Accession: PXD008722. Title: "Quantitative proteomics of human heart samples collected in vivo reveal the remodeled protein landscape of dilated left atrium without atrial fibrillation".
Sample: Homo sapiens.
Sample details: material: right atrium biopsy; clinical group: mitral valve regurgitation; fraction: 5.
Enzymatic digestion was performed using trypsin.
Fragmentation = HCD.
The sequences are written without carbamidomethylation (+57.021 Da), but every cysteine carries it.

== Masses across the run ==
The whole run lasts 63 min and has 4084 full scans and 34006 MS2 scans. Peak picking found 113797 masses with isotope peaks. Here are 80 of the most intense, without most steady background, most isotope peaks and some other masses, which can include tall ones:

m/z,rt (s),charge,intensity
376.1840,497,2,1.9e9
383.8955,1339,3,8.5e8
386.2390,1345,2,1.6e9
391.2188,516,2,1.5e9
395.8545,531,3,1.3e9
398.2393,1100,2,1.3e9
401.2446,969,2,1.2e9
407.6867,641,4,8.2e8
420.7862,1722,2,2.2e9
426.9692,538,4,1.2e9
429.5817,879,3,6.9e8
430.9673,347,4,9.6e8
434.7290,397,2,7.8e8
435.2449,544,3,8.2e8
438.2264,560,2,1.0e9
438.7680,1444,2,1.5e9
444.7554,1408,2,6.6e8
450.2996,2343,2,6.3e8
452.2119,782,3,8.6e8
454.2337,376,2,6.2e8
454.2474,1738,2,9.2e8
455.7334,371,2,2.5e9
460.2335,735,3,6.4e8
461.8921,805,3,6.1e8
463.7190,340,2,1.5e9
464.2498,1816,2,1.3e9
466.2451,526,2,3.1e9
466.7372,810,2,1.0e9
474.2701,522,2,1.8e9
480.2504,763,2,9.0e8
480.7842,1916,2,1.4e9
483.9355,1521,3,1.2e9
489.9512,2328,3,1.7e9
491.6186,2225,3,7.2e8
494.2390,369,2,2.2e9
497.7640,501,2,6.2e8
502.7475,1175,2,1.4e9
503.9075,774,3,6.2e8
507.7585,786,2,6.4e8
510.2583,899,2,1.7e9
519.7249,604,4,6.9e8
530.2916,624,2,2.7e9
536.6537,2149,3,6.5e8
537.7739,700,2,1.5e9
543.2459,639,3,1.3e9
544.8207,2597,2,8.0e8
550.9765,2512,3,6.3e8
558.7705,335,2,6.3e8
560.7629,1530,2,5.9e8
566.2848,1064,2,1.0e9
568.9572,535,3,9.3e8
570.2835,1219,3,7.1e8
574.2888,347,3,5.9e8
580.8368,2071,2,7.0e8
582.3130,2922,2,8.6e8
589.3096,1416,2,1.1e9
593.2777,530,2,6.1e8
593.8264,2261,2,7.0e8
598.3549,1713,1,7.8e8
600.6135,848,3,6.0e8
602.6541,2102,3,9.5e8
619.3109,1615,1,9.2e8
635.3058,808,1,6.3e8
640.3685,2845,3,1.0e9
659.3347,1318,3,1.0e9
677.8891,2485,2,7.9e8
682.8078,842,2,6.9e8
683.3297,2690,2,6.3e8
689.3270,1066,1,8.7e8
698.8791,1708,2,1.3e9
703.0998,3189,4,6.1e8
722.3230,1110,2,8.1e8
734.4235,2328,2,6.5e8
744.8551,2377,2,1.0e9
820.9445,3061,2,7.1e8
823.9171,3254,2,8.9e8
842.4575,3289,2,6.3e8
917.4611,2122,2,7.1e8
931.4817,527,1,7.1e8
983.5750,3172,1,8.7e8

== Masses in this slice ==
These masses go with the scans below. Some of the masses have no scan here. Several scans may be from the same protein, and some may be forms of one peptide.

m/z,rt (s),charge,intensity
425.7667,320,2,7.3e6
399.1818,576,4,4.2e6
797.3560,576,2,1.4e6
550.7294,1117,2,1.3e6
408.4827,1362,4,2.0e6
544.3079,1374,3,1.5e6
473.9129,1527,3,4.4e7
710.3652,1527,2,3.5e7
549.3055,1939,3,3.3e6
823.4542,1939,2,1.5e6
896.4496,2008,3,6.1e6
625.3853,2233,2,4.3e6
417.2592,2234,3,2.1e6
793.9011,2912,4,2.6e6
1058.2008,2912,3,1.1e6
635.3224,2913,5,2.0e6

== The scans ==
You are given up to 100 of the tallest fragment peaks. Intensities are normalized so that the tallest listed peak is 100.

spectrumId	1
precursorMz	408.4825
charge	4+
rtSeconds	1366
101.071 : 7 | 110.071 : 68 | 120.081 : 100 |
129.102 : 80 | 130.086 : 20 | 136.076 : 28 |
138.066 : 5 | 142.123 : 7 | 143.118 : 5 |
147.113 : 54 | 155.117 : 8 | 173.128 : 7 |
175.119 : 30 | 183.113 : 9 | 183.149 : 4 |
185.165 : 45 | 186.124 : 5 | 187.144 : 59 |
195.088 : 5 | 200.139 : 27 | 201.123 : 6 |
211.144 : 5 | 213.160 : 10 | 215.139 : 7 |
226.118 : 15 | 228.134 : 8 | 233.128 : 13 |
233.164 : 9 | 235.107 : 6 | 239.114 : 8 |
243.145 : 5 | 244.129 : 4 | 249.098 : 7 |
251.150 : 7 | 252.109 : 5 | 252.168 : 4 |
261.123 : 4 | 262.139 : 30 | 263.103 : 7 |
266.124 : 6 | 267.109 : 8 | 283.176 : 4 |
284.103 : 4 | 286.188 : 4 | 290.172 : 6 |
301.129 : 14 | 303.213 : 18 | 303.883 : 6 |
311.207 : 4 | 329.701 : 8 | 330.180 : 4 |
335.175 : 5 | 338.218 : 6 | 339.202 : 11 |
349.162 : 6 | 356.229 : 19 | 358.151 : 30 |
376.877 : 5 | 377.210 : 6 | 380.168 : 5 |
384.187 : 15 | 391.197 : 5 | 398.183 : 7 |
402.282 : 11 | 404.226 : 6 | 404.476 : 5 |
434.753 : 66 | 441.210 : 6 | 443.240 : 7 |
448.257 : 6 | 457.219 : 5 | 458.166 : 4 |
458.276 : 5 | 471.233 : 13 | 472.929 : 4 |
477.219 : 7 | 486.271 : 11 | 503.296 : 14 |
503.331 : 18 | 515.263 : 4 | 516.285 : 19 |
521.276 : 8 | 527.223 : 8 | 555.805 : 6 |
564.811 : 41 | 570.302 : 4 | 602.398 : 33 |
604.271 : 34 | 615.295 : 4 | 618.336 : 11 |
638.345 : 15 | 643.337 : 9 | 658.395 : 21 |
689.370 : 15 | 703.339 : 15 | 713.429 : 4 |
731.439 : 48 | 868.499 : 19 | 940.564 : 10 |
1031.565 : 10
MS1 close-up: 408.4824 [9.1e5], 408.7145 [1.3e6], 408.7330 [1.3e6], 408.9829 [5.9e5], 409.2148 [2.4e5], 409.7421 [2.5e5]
Peak identities: 175.119 -> y1+; 303.213 -> y2+; 402.282 -> y3+; 503.331 -> y4+; 252.168 -> y4++; 602.398 -> y5+; 731.439 -> y6+; 868.499 -> y7+; 434.753 -> y7++; 290.172 -> y7+++; 1031.565 -> y8+; 516.285 -> y8++; 564.811 -> y9++; 376.877 -> y9+++; 638.345 -> y10++; 243.145 -> b2+; 356.229 -> b3+; 503.296 -> b4+; 515.263 -> b8++; 486.271 -> b12+++; 286.188 -> y2-NH3+; 713.429 -> y6-H2O+; 555.805 -> y9-H2O++; 226.118 -> b2-NH3+; 338.218 -> b3-H2O+; 339.202 -> b3-NH3+; 404.226 -> p-NH3++++; 173.128 -> internal-VT-CO; 183.113 -> internal-VT-H2O; 200.139 -> internal-NI-CO; 201.123 -> internal-VT; 228.134 -> internal-NI; 233.128 -> internal-PY-CO; 239.114 -> internal-HE-CO; 249.098 -> internal-HE-H2O; 261.123 -> internal-PY; 267.109 -> internal-HE; 301.129 -> internal-YH; 398.183 -> internal-PYH; 521.276 -> internal-IFPY; 527.223 -> internal-PYHE; 110.071 -> H immonium; 120.081 -> F immonium; 136.076 -> Y immonium; 377.210 -> y9+++ M+1; 404.476 -> p-NH3++++ M+1
Match: KNIFPYHEVTVKR
Chance of being right: 0.99
Source protein: Glycogen debranching enzyme (AGL, P35573)
Looks chimeric with: TIPNHQPGKPLLGMK [z=4] - 147.113 -> y1+; 215.139 -> b2+; 335.175 -> y3+; 448.257 -> y4+; 658.395 -> y6+; 940.564 -> y9+

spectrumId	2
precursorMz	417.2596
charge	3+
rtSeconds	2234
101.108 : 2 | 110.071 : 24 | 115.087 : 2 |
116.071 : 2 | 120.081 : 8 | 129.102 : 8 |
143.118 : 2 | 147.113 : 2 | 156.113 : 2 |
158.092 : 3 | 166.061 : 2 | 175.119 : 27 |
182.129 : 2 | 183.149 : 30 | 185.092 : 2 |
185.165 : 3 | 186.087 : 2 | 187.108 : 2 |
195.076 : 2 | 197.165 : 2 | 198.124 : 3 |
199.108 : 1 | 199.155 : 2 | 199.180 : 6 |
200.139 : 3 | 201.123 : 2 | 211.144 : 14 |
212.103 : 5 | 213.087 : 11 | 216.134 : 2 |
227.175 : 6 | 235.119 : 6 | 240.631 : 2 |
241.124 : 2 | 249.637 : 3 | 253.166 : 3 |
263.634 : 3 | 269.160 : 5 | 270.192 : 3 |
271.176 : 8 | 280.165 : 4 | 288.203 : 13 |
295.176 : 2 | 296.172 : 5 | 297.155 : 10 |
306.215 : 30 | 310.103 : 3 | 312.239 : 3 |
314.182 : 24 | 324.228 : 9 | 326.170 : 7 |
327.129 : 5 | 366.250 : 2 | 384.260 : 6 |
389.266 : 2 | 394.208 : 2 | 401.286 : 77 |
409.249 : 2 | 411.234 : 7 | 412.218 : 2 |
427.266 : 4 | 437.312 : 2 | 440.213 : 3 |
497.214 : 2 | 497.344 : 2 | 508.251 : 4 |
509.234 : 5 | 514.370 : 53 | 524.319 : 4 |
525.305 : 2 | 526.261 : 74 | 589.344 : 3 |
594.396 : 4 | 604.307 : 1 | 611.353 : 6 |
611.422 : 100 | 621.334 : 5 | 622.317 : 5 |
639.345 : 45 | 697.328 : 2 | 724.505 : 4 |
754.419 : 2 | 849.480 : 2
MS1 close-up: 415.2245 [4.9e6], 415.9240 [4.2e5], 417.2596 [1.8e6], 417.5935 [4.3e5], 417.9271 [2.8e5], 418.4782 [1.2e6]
Peak identities: 175.119 -> y1+; 288.203 -> y2+; 401.286 -> y3+; 514.370 -> y4+; 611.422 -> y5+; 306.215 -> y5++; 724.505 -> y6+; 200.139 -> b2+; 314.182 -> b3+; 411.234 -> b4+; 526.261 -> b5+; 263.634 -> b5++; 639.345 -> b6+; 849.480 -> b8+; 158.092 -> y1-NH3+; 270.192 -> y2-H2O+; 271.176 -> y2-NH3+; 384.260 -> y3-NH3+; 497.344 -> y4-NH3+; 594.396 -> y5-NH3+; 182.129 -> b2-H2O+; 296.172 -> b3-H2O+; 297.155 -> b3-NH3+; 394.208 -> b4-NH3+; 508.251 -> b5-H2O+; 509.234 -> b5-NH3+; 621.334 -> b6-H2O+; 622.317 -> b6-NH3+; 101.108 -> a1+; 611.353 -> a6+; 183.149 -> internal-LP-CO; 185.092 -> internal-PD-CO; 186.087 -> internal-AN; 199.180 -> internal-IL-CO; 211.144 -> internal-LP; 212.103 -> internal-NP; 213.087 -> internal-PD; 227.175 -> internal-IL; 324.228 -> internal-LPI; 326.170 -> internal-PDL; 327.129 -> internal-NPD; 437.312 -> internal-LPIL; 440.213 -> internal-NPDL
Match: KANPDLPILIR
Chance of being right: 0.99
Source protein: NADH dehydrogenase [ubiquinone] 1 alpha subcomplex subunit 2 (NDUFA2, O43678)

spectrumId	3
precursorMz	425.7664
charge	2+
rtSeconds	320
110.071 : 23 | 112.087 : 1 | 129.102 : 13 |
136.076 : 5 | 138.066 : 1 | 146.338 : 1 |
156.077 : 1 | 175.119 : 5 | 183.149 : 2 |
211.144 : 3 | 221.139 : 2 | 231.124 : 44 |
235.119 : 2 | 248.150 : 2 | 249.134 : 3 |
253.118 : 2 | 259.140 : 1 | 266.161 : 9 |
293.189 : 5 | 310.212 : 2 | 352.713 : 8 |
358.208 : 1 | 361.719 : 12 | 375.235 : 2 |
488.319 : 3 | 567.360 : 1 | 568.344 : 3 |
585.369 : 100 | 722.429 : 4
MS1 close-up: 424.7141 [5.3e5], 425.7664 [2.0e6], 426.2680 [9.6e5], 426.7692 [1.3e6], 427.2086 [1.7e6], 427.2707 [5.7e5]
Peak identities: 175.119 -> y1+; 375.235 -> y3+; 488.319 -> y4+; 585.369 -> y5+; 293.189 -> y5++; 722.429 -> y6+; 361.719 -> y6++; 266.161 -> b2+; 259.140 -> y2-NH3+; 358.208 -> y3-NH3+; 567.360 -> y5-H2O+; 568.344 -> y5-NH3+; 352.713 -> y6-H2O++; 248.150 -> b2-H2O+; 249.134 -> b2-NH3+; 183.149 -> internal-PL-CO; 211.144 -> internal-PL; 235.119 -> internal-HP; 310.212 -> internal-PLV; 110.071 -> H immonium; 112.087 -> R-NH3 immonium
Match: KHPLVTR
Chance of being right: 0.99
Source protein: Glycogen debranching enzyme (AGL, P35573)

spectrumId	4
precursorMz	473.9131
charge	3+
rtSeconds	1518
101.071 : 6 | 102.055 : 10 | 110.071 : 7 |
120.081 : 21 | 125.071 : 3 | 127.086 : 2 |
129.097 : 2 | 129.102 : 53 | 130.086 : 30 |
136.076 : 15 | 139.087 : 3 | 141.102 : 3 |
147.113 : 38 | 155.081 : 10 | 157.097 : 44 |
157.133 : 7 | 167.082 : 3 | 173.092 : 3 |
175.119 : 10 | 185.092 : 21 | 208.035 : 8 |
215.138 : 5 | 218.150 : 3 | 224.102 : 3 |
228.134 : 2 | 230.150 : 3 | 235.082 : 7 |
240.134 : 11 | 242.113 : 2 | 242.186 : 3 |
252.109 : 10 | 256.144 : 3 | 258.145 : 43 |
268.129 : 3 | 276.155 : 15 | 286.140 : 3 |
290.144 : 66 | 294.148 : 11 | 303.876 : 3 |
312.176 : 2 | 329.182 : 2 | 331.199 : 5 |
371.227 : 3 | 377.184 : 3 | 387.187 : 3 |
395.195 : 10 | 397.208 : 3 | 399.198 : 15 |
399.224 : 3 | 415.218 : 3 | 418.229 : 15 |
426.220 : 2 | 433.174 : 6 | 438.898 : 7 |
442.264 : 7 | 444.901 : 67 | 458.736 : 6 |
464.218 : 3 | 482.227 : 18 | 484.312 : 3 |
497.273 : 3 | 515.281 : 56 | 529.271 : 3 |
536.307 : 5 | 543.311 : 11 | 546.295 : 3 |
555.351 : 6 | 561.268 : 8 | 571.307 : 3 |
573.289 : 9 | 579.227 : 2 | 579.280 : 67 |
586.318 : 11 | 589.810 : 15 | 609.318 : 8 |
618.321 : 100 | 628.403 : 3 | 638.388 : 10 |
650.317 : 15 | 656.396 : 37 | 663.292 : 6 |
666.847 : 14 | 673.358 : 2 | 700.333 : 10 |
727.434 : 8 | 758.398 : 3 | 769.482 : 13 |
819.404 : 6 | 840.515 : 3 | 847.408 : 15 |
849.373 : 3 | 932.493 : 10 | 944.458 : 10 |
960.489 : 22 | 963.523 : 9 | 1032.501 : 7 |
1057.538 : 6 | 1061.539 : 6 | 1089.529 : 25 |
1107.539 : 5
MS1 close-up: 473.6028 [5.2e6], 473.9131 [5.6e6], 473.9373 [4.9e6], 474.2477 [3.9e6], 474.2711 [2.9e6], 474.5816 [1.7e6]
Peak identities: 147.113 -> y1+; 276.155 -> y2+; 536.307 -> y4+; 963.523 -> y8+; 546.295 -> y9++; 589.810 -> y10++; 618.321 -> y11++; 666.847 -> y12++; 444.901 -> y12+++; 185.092 -> b2+; 242.113 -> b3+; 129.102 -> y1-H2O+; 130.086 -> y1-NH3+; 258.145 -> y2-H2O+; 371.227 -> y3-H2O+; 609.318 -> y11-H2O++; 167.082 -> b2-H2O+; 224.102 -> b3-H2O+; 157.097 -> a2+; 101.071 -> Q immonium; 102.055 -> E immonium; 120.081 -> F immonium
Match: SPGSQGVRDFIEK
Chance of being right: 0.99
Source protein: NADH dehydrogenase [ubiquinone] 1 alpha subcomplex subunit 2 (NDUFA2, O43678)

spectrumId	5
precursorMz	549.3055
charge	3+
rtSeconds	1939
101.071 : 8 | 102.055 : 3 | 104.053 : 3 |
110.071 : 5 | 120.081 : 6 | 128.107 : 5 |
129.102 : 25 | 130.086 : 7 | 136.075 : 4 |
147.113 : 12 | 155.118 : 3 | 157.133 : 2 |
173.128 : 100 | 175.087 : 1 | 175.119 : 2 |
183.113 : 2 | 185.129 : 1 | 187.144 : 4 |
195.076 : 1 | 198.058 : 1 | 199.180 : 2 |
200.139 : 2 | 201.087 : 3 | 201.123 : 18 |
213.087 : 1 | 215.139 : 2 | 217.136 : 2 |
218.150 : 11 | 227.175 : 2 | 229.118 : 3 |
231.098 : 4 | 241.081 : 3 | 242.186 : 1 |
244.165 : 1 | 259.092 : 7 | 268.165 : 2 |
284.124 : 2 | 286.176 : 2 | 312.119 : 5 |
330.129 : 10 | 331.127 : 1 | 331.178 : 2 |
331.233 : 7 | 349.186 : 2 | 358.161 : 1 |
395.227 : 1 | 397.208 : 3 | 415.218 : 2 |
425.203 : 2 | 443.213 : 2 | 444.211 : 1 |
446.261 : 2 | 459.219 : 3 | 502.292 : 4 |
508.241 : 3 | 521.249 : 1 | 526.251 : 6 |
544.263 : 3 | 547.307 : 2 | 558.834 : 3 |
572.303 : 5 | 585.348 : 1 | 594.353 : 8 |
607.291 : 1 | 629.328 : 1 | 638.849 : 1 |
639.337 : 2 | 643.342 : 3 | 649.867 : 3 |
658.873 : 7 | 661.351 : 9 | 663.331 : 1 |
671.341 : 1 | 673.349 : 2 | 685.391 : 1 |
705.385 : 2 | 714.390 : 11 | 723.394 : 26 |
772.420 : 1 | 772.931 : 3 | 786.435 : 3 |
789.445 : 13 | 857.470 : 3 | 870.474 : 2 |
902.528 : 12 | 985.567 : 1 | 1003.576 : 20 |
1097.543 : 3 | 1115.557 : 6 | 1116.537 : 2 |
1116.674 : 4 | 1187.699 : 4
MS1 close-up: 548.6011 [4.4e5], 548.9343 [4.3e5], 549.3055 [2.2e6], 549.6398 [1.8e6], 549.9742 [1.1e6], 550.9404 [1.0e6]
Peak identities: 147.113 -> y1+; 218.150 -> y2+; 331.233 -> y3+; 446.261 -> y4+; 547.307 -> y5+; 661.351 -> y6+; 331.178 -> y6++; 789.445 -> y7+; 395.227 -> y7++; 902.528 -> y8+; 1003.576 -> y9+; 502.292 -> y9++; 558.834 -> y10++; 1187.699 -> y11+; 594.353 -> y11++; 658.873 -> y12++; 723.394 -> y13++; 772.931 -> y14++; 201.123 -> b2+; 129.102 -> y1-H2O+; 130.086 -> y1-NH3+; 200.139 -> y2-H2O+; 772.420 -> y7-NH3+; 585.348 -> y11-H2O++; 649.867 -> y12-H2O++; 714.390 -> y13-H2O++; 183.113 -> b2-H2O+; 173.128 -> a2+; 157.133 -> internal-AL-CO; 185.129 -> internal-AL; 187.144 -> internal-LT-CO; 201.087 -> internal-EA; 215.139 -> internal-LT; 229.118 -> internal-VE; 231.098 -> internal-EE-CO; 241.081 -> internal-EE-H2O; 242.186 -> internal-IK; 259.092 -> internal-EE; 268.165 -> internal-ALT-H2O; 286.176 -> internal-ALT; 312.119 -> internal-EEA-H2O; 330.129 -> internal-EEA; 331.127 -> internal-NTD; 358.161 -> internal-VEE; 415.218 -> internal-EALT; 443.213 -> internal-EEAL; 444.211 -> internal-NTDI; 459.219 -> internal-KNTD; 102.055 -> E immonium
Match: TVEEALTIKNTDIAK
Chance of being right: 0.99
Source protein: Iron-sulfur cluster assembly enzyme ISCU (ISCU, Q9H1K1)

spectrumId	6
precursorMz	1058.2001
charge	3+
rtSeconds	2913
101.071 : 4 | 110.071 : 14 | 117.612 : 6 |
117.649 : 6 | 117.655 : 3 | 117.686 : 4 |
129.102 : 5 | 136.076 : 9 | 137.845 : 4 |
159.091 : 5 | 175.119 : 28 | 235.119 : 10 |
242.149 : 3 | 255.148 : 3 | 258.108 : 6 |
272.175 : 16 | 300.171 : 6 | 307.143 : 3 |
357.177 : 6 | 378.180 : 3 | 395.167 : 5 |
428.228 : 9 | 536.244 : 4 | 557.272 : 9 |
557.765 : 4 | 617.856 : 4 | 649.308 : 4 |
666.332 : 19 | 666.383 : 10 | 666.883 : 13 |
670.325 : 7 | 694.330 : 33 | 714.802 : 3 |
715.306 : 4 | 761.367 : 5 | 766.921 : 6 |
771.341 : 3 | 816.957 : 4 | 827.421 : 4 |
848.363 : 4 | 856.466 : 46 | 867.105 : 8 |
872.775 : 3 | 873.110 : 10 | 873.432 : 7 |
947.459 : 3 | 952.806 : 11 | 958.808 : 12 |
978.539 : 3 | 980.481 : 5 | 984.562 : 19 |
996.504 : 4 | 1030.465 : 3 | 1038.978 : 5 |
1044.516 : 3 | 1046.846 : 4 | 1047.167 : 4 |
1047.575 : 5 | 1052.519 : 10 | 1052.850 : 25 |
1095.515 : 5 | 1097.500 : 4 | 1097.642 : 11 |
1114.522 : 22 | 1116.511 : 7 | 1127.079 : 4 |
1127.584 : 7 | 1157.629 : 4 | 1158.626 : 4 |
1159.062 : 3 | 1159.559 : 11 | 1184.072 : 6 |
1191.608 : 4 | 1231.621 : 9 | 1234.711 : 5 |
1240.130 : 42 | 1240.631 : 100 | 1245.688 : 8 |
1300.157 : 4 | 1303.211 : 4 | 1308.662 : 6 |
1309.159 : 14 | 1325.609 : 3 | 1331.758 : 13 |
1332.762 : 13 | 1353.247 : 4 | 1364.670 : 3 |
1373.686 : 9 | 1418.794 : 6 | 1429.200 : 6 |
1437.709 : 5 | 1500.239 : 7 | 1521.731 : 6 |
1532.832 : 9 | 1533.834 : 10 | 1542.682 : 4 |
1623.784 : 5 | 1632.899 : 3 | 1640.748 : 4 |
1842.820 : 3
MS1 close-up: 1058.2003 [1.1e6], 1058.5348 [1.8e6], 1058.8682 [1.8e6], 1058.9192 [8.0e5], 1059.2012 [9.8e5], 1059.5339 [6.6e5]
Peak identities: 175.119 -> y1+; 856.466 -> y7+; 984.562 -> y8+; 1097.642 -> y9+; 1234.711 -> y10+; 617.856 -> y10++; 1331.758 -> y11+; 666.383 -> y11++; 1418.794 -> y12+; 1532.832 -> y13+; 766.921 -> y13++; 1127.079 -> y19++; 1191.608 -> y20++; 1240.130 -> y21++; 1308.662 -> y22++; 300.171 -> b2+; 428.228 -> b3+; 557.272 -> b4+; 694.330 -> b5+; 714.802 -> b11++; 771.341 -> b12++; 1640.748 -> b13+; 1159.062 -> b19++; 1231.621 -> y21-NH3++; 1300.157 -> y22-NH3++; 1364.670 -> y23-NH3++; 272.175 -> a2+; 666.332 -> a5+; 1052.519 -> p-NH3+++; 395.167 -> internal-QEH; 101.071 -> Q immonium; 110.071 -> H immonium; 136.076 -> Y immonium; 159.091 -> W immonium; 666.883 -> y11++ M+1; 715.306 -> b11++ M+1; 1052.850 -> p-NH3+++ M+1; 1127.584 -> y19++ M+1; 1240.631 -> y21++ M+1; 1309.159 -> y22++ M+1; 1332.762 -> y11+ M+1; 1533.834 -> y13+ M+1
Match: WIQEHPECAYNLVNSPHLKPAWVLDR
Chance of being right: 0.99
Source protein: Glycogen debranching enzyme (AGL, P35573)

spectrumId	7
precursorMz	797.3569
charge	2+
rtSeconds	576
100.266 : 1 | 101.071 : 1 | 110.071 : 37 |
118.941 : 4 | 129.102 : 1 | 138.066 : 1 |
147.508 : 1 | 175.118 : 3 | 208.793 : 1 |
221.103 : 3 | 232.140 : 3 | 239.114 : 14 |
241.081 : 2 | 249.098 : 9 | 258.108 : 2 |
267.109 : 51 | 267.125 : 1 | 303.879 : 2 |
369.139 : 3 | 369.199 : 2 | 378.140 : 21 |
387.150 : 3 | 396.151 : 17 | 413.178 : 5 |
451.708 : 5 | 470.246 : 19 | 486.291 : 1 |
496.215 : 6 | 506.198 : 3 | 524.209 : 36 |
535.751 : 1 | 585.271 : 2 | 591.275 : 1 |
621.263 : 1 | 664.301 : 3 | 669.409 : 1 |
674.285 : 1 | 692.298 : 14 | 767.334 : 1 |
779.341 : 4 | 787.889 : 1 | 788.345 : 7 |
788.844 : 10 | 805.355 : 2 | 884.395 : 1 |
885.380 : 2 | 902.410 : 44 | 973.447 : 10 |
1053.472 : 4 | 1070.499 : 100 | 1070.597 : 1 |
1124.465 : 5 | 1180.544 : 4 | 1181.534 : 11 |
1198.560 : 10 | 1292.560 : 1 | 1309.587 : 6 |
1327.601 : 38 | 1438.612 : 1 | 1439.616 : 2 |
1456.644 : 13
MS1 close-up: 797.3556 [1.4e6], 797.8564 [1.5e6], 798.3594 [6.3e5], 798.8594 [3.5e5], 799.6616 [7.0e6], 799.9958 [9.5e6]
Peak identities: 175.118 -> y1+; 232.140 -> y2+; 369.199 -> y3+; 470.246 -> y4+; 585.271 -> y5+; 805.355 -> y7+; 902.410 -> y8+; 451.708 -> y8++; 973.447 -> y9+; 1070.499 -> y10+; 535.751 -> y10++; 1198.560 -> y11+; 1327.601 -> y12+; 664.301 -> y12++; 1456.644 -> y13+; 267.109 -> b2+; 396.151 -> b3+; 524.209 -> b4+; 621.263 -> b5+; 692.298 -> b6+; 1124.465 -> b10+; 884.395 -> y8-H2O+; 885.380 -> y8-NH3+; 1053.472 -> y10-NH3+; 1180.544 -> y11-H2O+; 1181.534 -> y11-NH3+; 591.275 -> y11-NH3++; 1309.587 -> y12-H2O+; 1439.616 -> y13-NH3+; 249.098 -> b2-H2O+; 378.140 -> b3-H2O+; 506.198 -> b4-H2O+; 674.285 -> b6-H2O+; 496.215 -> b9-H2O++; 239.114 -> a2+; 788.345 -> p-H2O++; 788.844 -> p-NH3++; 258.108 -> internal-EQ; 369.139 -> internal-EEQ-H2O; 387.150 -> internal-EEQ; 101.071 -> Q immonium; 110.071 -> H immonium
Match: HEEQPAPGYDTHGR
Chance of being right: 0.99
Source protein: Tight junction protein 1 (TJP1, Q07157)

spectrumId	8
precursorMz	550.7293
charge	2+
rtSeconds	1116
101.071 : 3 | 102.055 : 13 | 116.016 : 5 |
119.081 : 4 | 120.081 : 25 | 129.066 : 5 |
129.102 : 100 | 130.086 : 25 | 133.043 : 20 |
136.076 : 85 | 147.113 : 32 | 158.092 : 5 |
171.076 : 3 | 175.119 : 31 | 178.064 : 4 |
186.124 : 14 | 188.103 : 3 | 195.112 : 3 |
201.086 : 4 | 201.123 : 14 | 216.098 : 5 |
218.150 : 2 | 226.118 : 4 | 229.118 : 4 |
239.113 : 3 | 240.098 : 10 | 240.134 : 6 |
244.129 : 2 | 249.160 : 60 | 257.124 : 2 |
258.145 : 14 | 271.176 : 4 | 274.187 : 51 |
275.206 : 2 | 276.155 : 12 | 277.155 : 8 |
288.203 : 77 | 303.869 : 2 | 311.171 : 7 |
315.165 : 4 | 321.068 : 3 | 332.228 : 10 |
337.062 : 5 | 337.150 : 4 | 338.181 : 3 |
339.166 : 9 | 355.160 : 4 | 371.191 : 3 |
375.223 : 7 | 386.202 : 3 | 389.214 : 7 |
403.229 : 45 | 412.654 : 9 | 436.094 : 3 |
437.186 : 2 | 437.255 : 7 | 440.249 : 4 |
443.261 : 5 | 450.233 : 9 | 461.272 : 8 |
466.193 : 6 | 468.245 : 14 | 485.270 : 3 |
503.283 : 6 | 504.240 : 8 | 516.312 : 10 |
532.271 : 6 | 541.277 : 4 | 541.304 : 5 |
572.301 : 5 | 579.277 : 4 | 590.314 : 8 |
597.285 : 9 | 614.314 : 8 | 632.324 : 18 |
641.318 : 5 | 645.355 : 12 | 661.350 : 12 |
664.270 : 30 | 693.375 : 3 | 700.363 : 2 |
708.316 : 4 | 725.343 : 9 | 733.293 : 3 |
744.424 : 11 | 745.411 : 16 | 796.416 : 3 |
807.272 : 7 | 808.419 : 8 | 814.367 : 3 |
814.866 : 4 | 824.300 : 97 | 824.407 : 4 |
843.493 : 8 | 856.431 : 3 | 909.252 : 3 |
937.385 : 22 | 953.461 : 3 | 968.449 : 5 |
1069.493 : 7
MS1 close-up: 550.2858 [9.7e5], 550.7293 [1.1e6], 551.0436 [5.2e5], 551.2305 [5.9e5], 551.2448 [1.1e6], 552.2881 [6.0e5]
Peak identities: 175.119 -> y1+; 274.187 -> y2+; 389.214 -> y3+; 504.240 -> y4+; 664.270 -> y5+; 824.300 -> y6+; 412.654 -> y6++; 937.385 -> y7+; 277.155 -> b2+; 437.186 -> b3+; 158.092 -> y1-NH3+; 807.272 -> y6-NH3+; 249.160 -> a2+; 436.094 -> internal-CCD; 133.043 -> C(cam) immonium; 136.076 -> Y immonium
Match: YLCCDDVR
Chance of being right: 0.99
Source protein: Ras-associated and pleckstrin homology domains-containing protein 1 (RAPH1, Q70E73)

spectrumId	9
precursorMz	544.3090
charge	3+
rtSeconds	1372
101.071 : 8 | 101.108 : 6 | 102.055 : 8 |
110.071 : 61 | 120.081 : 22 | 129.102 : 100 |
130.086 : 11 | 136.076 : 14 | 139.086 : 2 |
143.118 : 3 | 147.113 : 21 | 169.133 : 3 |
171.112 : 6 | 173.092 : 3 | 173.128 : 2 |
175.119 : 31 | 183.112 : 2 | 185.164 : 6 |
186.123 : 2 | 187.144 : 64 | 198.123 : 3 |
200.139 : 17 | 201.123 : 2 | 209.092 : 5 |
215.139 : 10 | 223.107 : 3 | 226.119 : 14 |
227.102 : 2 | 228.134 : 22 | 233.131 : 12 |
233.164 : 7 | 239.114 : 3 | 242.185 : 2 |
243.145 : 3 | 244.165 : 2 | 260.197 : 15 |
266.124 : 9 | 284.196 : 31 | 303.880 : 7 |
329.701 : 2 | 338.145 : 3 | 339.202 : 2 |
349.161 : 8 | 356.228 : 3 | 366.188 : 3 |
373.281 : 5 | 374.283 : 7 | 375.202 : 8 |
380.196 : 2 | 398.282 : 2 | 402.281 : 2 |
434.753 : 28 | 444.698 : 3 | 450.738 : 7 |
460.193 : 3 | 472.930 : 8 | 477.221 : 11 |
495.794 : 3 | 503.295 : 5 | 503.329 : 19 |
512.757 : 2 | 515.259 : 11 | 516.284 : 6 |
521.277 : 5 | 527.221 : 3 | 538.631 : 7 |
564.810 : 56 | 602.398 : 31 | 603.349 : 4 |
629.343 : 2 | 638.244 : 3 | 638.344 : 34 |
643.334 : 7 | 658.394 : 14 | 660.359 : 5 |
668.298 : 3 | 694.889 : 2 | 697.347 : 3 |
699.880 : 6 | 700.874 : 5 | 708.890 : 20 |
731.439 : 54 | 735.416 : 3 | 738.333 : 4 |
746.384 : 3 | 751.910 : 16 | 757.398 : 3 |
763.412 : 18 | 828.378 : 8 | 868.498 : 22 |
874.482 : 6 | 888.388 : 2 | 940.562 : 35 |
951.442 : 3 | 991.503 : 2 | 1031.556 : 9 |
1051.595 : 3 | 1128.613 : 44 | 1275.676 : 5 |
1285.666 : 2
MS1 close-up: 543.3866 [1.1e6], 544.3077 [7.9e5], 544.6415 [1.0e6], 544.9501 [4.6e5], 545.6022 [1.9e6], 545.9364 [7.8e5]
The same neutral mass as scan 1, in a different charge state and at about the same time. Recurring here: scan 1's y5+, y6+, y7+, y7++, y8+, y8++, y9++ and y10++.
Peak identities: 175.119 -> y1+; 402.281 -> y3+; 503.329 -> y4+; 602.398 -> y5+; 731.439 -> y6+; 868.498 -> y7+; 434.753 -> y7++; 1031.556 -> y8+; 516.284 -> y8++; 1128.613 -> y9+; 564.810 -> y9++; 1275.676 -> y10+; 638.344 -> y10++; 694.889 -> y11++; 751.910 -> y12++; 243.145 -> b2+; 356.228 -> b3+; 503.295 -> b4+; 763.412 -> b6+; 450.738 -> b7++; 515.259 -> b8++; 629.343 -> y10-H2O++; 226.119 -> b2-NH3+; 339.202 -> b3-NH3+; 746.384 -> b6-NH3+; 101.108 -> a1+; 735.416 -> a6+; 538.631 -> p-NH3+++; 173.128 -> internal-VT-CO; 183.112 -> internal-VT-H2O; 200.139 -> internal-NI-CO; 201.123 -> internal-VT; 228.134 -> internal-NI; 375.202 -> internal-NIF; 521.277 -> internal-IFPY; 527.221 -> internal-PYHE; 102.055 -> E immonium; 110.071 -> H immonium; 120.081 -> F immonium; 136.076 -> Y immonium
Match: KNIFPYHEVTVKR
Chance of being right: 0.99
Source protein: Glycogen debranching enzyme (AGL, P35573)

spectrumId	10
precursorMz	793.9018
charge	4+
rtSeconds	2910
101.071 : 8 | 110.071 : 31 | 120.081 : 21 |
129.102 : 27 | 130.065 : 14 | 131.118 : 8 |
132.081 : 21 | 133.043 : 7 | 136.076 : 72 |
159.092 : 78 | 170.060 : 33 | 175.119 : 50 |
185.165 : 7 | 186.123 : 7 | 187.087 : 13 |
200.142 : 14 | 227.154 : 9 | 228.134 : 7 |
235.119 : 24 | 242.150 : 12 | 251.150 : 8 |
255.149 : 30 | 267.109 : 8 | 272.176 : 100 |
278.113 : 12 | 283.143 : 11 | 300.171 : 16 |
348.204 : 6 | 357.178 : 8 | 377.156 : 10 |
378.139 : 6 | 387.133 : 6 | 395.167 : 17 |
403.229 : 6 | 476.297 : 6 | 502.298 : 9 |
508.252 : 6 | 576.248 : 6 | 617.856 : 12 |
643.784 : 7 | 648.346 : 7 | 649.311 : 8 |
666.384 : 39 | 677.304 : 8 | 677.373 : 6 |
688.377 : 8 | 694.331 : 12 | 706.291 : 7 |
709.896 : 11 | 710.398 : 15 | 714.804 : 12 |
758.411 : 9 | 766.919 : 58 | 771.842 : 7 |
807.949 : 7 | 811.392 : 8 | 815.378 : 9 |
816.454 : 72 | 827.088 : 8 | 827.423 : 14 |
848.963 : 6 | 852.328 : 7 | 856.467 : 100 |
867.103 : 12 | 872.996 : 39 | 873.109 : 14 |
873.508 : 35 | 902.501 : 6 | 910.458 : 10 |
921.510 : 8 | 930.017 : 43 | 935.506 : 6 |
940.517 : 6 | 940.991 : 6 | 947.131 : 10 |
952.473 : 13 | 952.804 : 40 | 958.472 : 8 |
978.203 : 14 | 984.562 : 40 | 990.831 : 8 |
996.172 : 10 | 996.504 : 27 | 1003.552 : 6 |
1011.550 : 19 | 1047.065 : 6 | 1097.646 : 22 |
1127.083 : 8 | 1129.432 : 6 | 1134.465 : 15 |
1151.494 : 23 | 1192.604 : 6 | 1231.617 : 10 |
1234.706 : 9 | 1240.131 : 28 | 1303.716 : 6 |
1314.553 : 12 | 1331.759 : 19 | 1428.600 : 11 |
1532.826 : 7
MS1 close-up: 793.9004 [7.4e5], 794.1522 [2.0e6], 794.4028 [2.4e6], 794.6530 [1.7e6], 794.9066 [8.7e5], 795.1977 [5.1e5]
Same neutral mass as scan 6, at another charge and at about the same time. The peaks in common include that scan's y10+, y10++, y11+, y11++, y13+, y13++, y19++ and y21++.
Peak identities: 175.119 -> y1+; 403.229 -> y3+; 502.298 -> y4+; 688.377 -> y5+; 856.467 -> y7+; 984.562 -> y8+; 1097.646 -> y9+; 1234.706 -> y10+; 617.856 -> y10++; 1331.759 -> y11+; 666.384 -> y11++; 709.896 -> y12++; 1532.826 -> y13+; 766.919 -> y13++; 816.454 -> y14++; 872.996 -> y15++; 930.017 -> y16++; 1011.550 -> y17++; 1047.065 -> y18++; 1127.083 -> y19++; 1240.131 -> y21++; 827.088 -> y21+++; 958.472 -> y24+++; 996.172 -> y25+++; 300.171 -> b2+; 694.331 -> b5+; 1151.494 -> b9+; 576.248 -> b9++; 1314.553 -> b10+; 1428.600 -> b11+; 714.804 -> b11++; 758.411 -> y13-NH3++; 921.510 -> y16-NH3++; 1231.617 -> y21-NH3++; 677.304 -> b5-NH3+; 1134.465 -> b9-NH3+; 706.291 -> b11-NH3++; 272.176 -> a2+; 228.134 -> internal-NL; 235.119 -> internal-HP; 242.150 -> internal-IQ; 251.150 -> internal-HL; 267.109 -> internal-EH; 278.113 -> internal-YN; 348.204 -> internal-PHL; 377.156 -> internal-QEH-H2O; 387.133 -> internal-PEC; 395.167 -> internal-QEH; 476.297 -> internal-PHLK; 508.252 -> internal-IQEH; 101.071 -> Q immonium; 110.071 -> H immonium; 133.043 -> C(cam) immonium; 136.076 -> Y immonium; 159.092 -> W immonium; 710.398 -> y12++ M+1; 827.423 -> y21+++ M+1; 996.504 -> y25+++ M+1
Match: WIQEHPECAYNLVNSPHLKPAWVLDR
Chance of being right: 0.99
Source protein: Glycogen debranching enzyme (AGL, P35573)

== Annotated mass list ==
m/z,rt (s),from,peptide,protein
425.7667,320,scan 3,KHPLVTR,AGL
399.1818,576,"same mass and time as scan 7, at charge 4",HEEQPAPGYDTHGR,TJP1
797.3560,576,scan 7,HEEQPAPGYDTHGR,TJP1
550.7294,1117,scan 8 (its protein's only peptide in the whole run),YLCCDDVR,RAPH1 (rests on one peptide)
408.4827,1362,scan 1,KNIFPYHEVTVKR,AGL
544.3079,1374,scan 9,KNIFPYHEVTVKR,AGL
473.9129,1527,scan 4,SPGSQGVRDFIEK,NDUFA2
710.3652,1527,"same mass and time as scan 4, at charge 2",SPGSQGVRDFIEK,NDUFA2
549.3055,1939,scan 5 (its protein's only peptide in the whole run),TVEEALTIKNTDIAK,ISCU (rests on one peptide)
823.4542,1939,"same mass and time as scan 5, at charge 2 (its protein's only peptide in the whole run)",TVEEALTIKNTDIAK,ISCU (rests on one peptide)
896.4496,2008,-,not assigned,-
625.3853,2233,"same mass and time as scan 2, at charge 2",KANPDLPILIR,NDUFA2
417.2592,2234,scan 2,KANPDLPILIR,NDUFA2
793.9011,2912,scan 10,WIQEHPECAYNLVNSPHLKPAWVLDR,AGL
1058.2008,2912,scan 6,WIQEHPECAYNLVNSPHLKPAWVLDR,AGL
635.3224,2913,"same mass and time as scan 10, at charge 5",WIQEHPECAYNLVNSPHLKPAWVLDR,AGL

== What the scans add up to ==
- Scans 1, 3, 6, 9 and 10: 3 peptides of Glycogen debranching enzyme (AGL, P35573). These scans cover residues 227-252, 422-428 and 1303-1315 of its 1532 residues.
- Scans 2 and 4: 2 peptides of NADH dehydrogenase [ubiquinone] 1 alpha subcomplex subunit 2 (NDUFA2, O43678). These scans cover residues 27-39 and 46-56 of its 99 residues.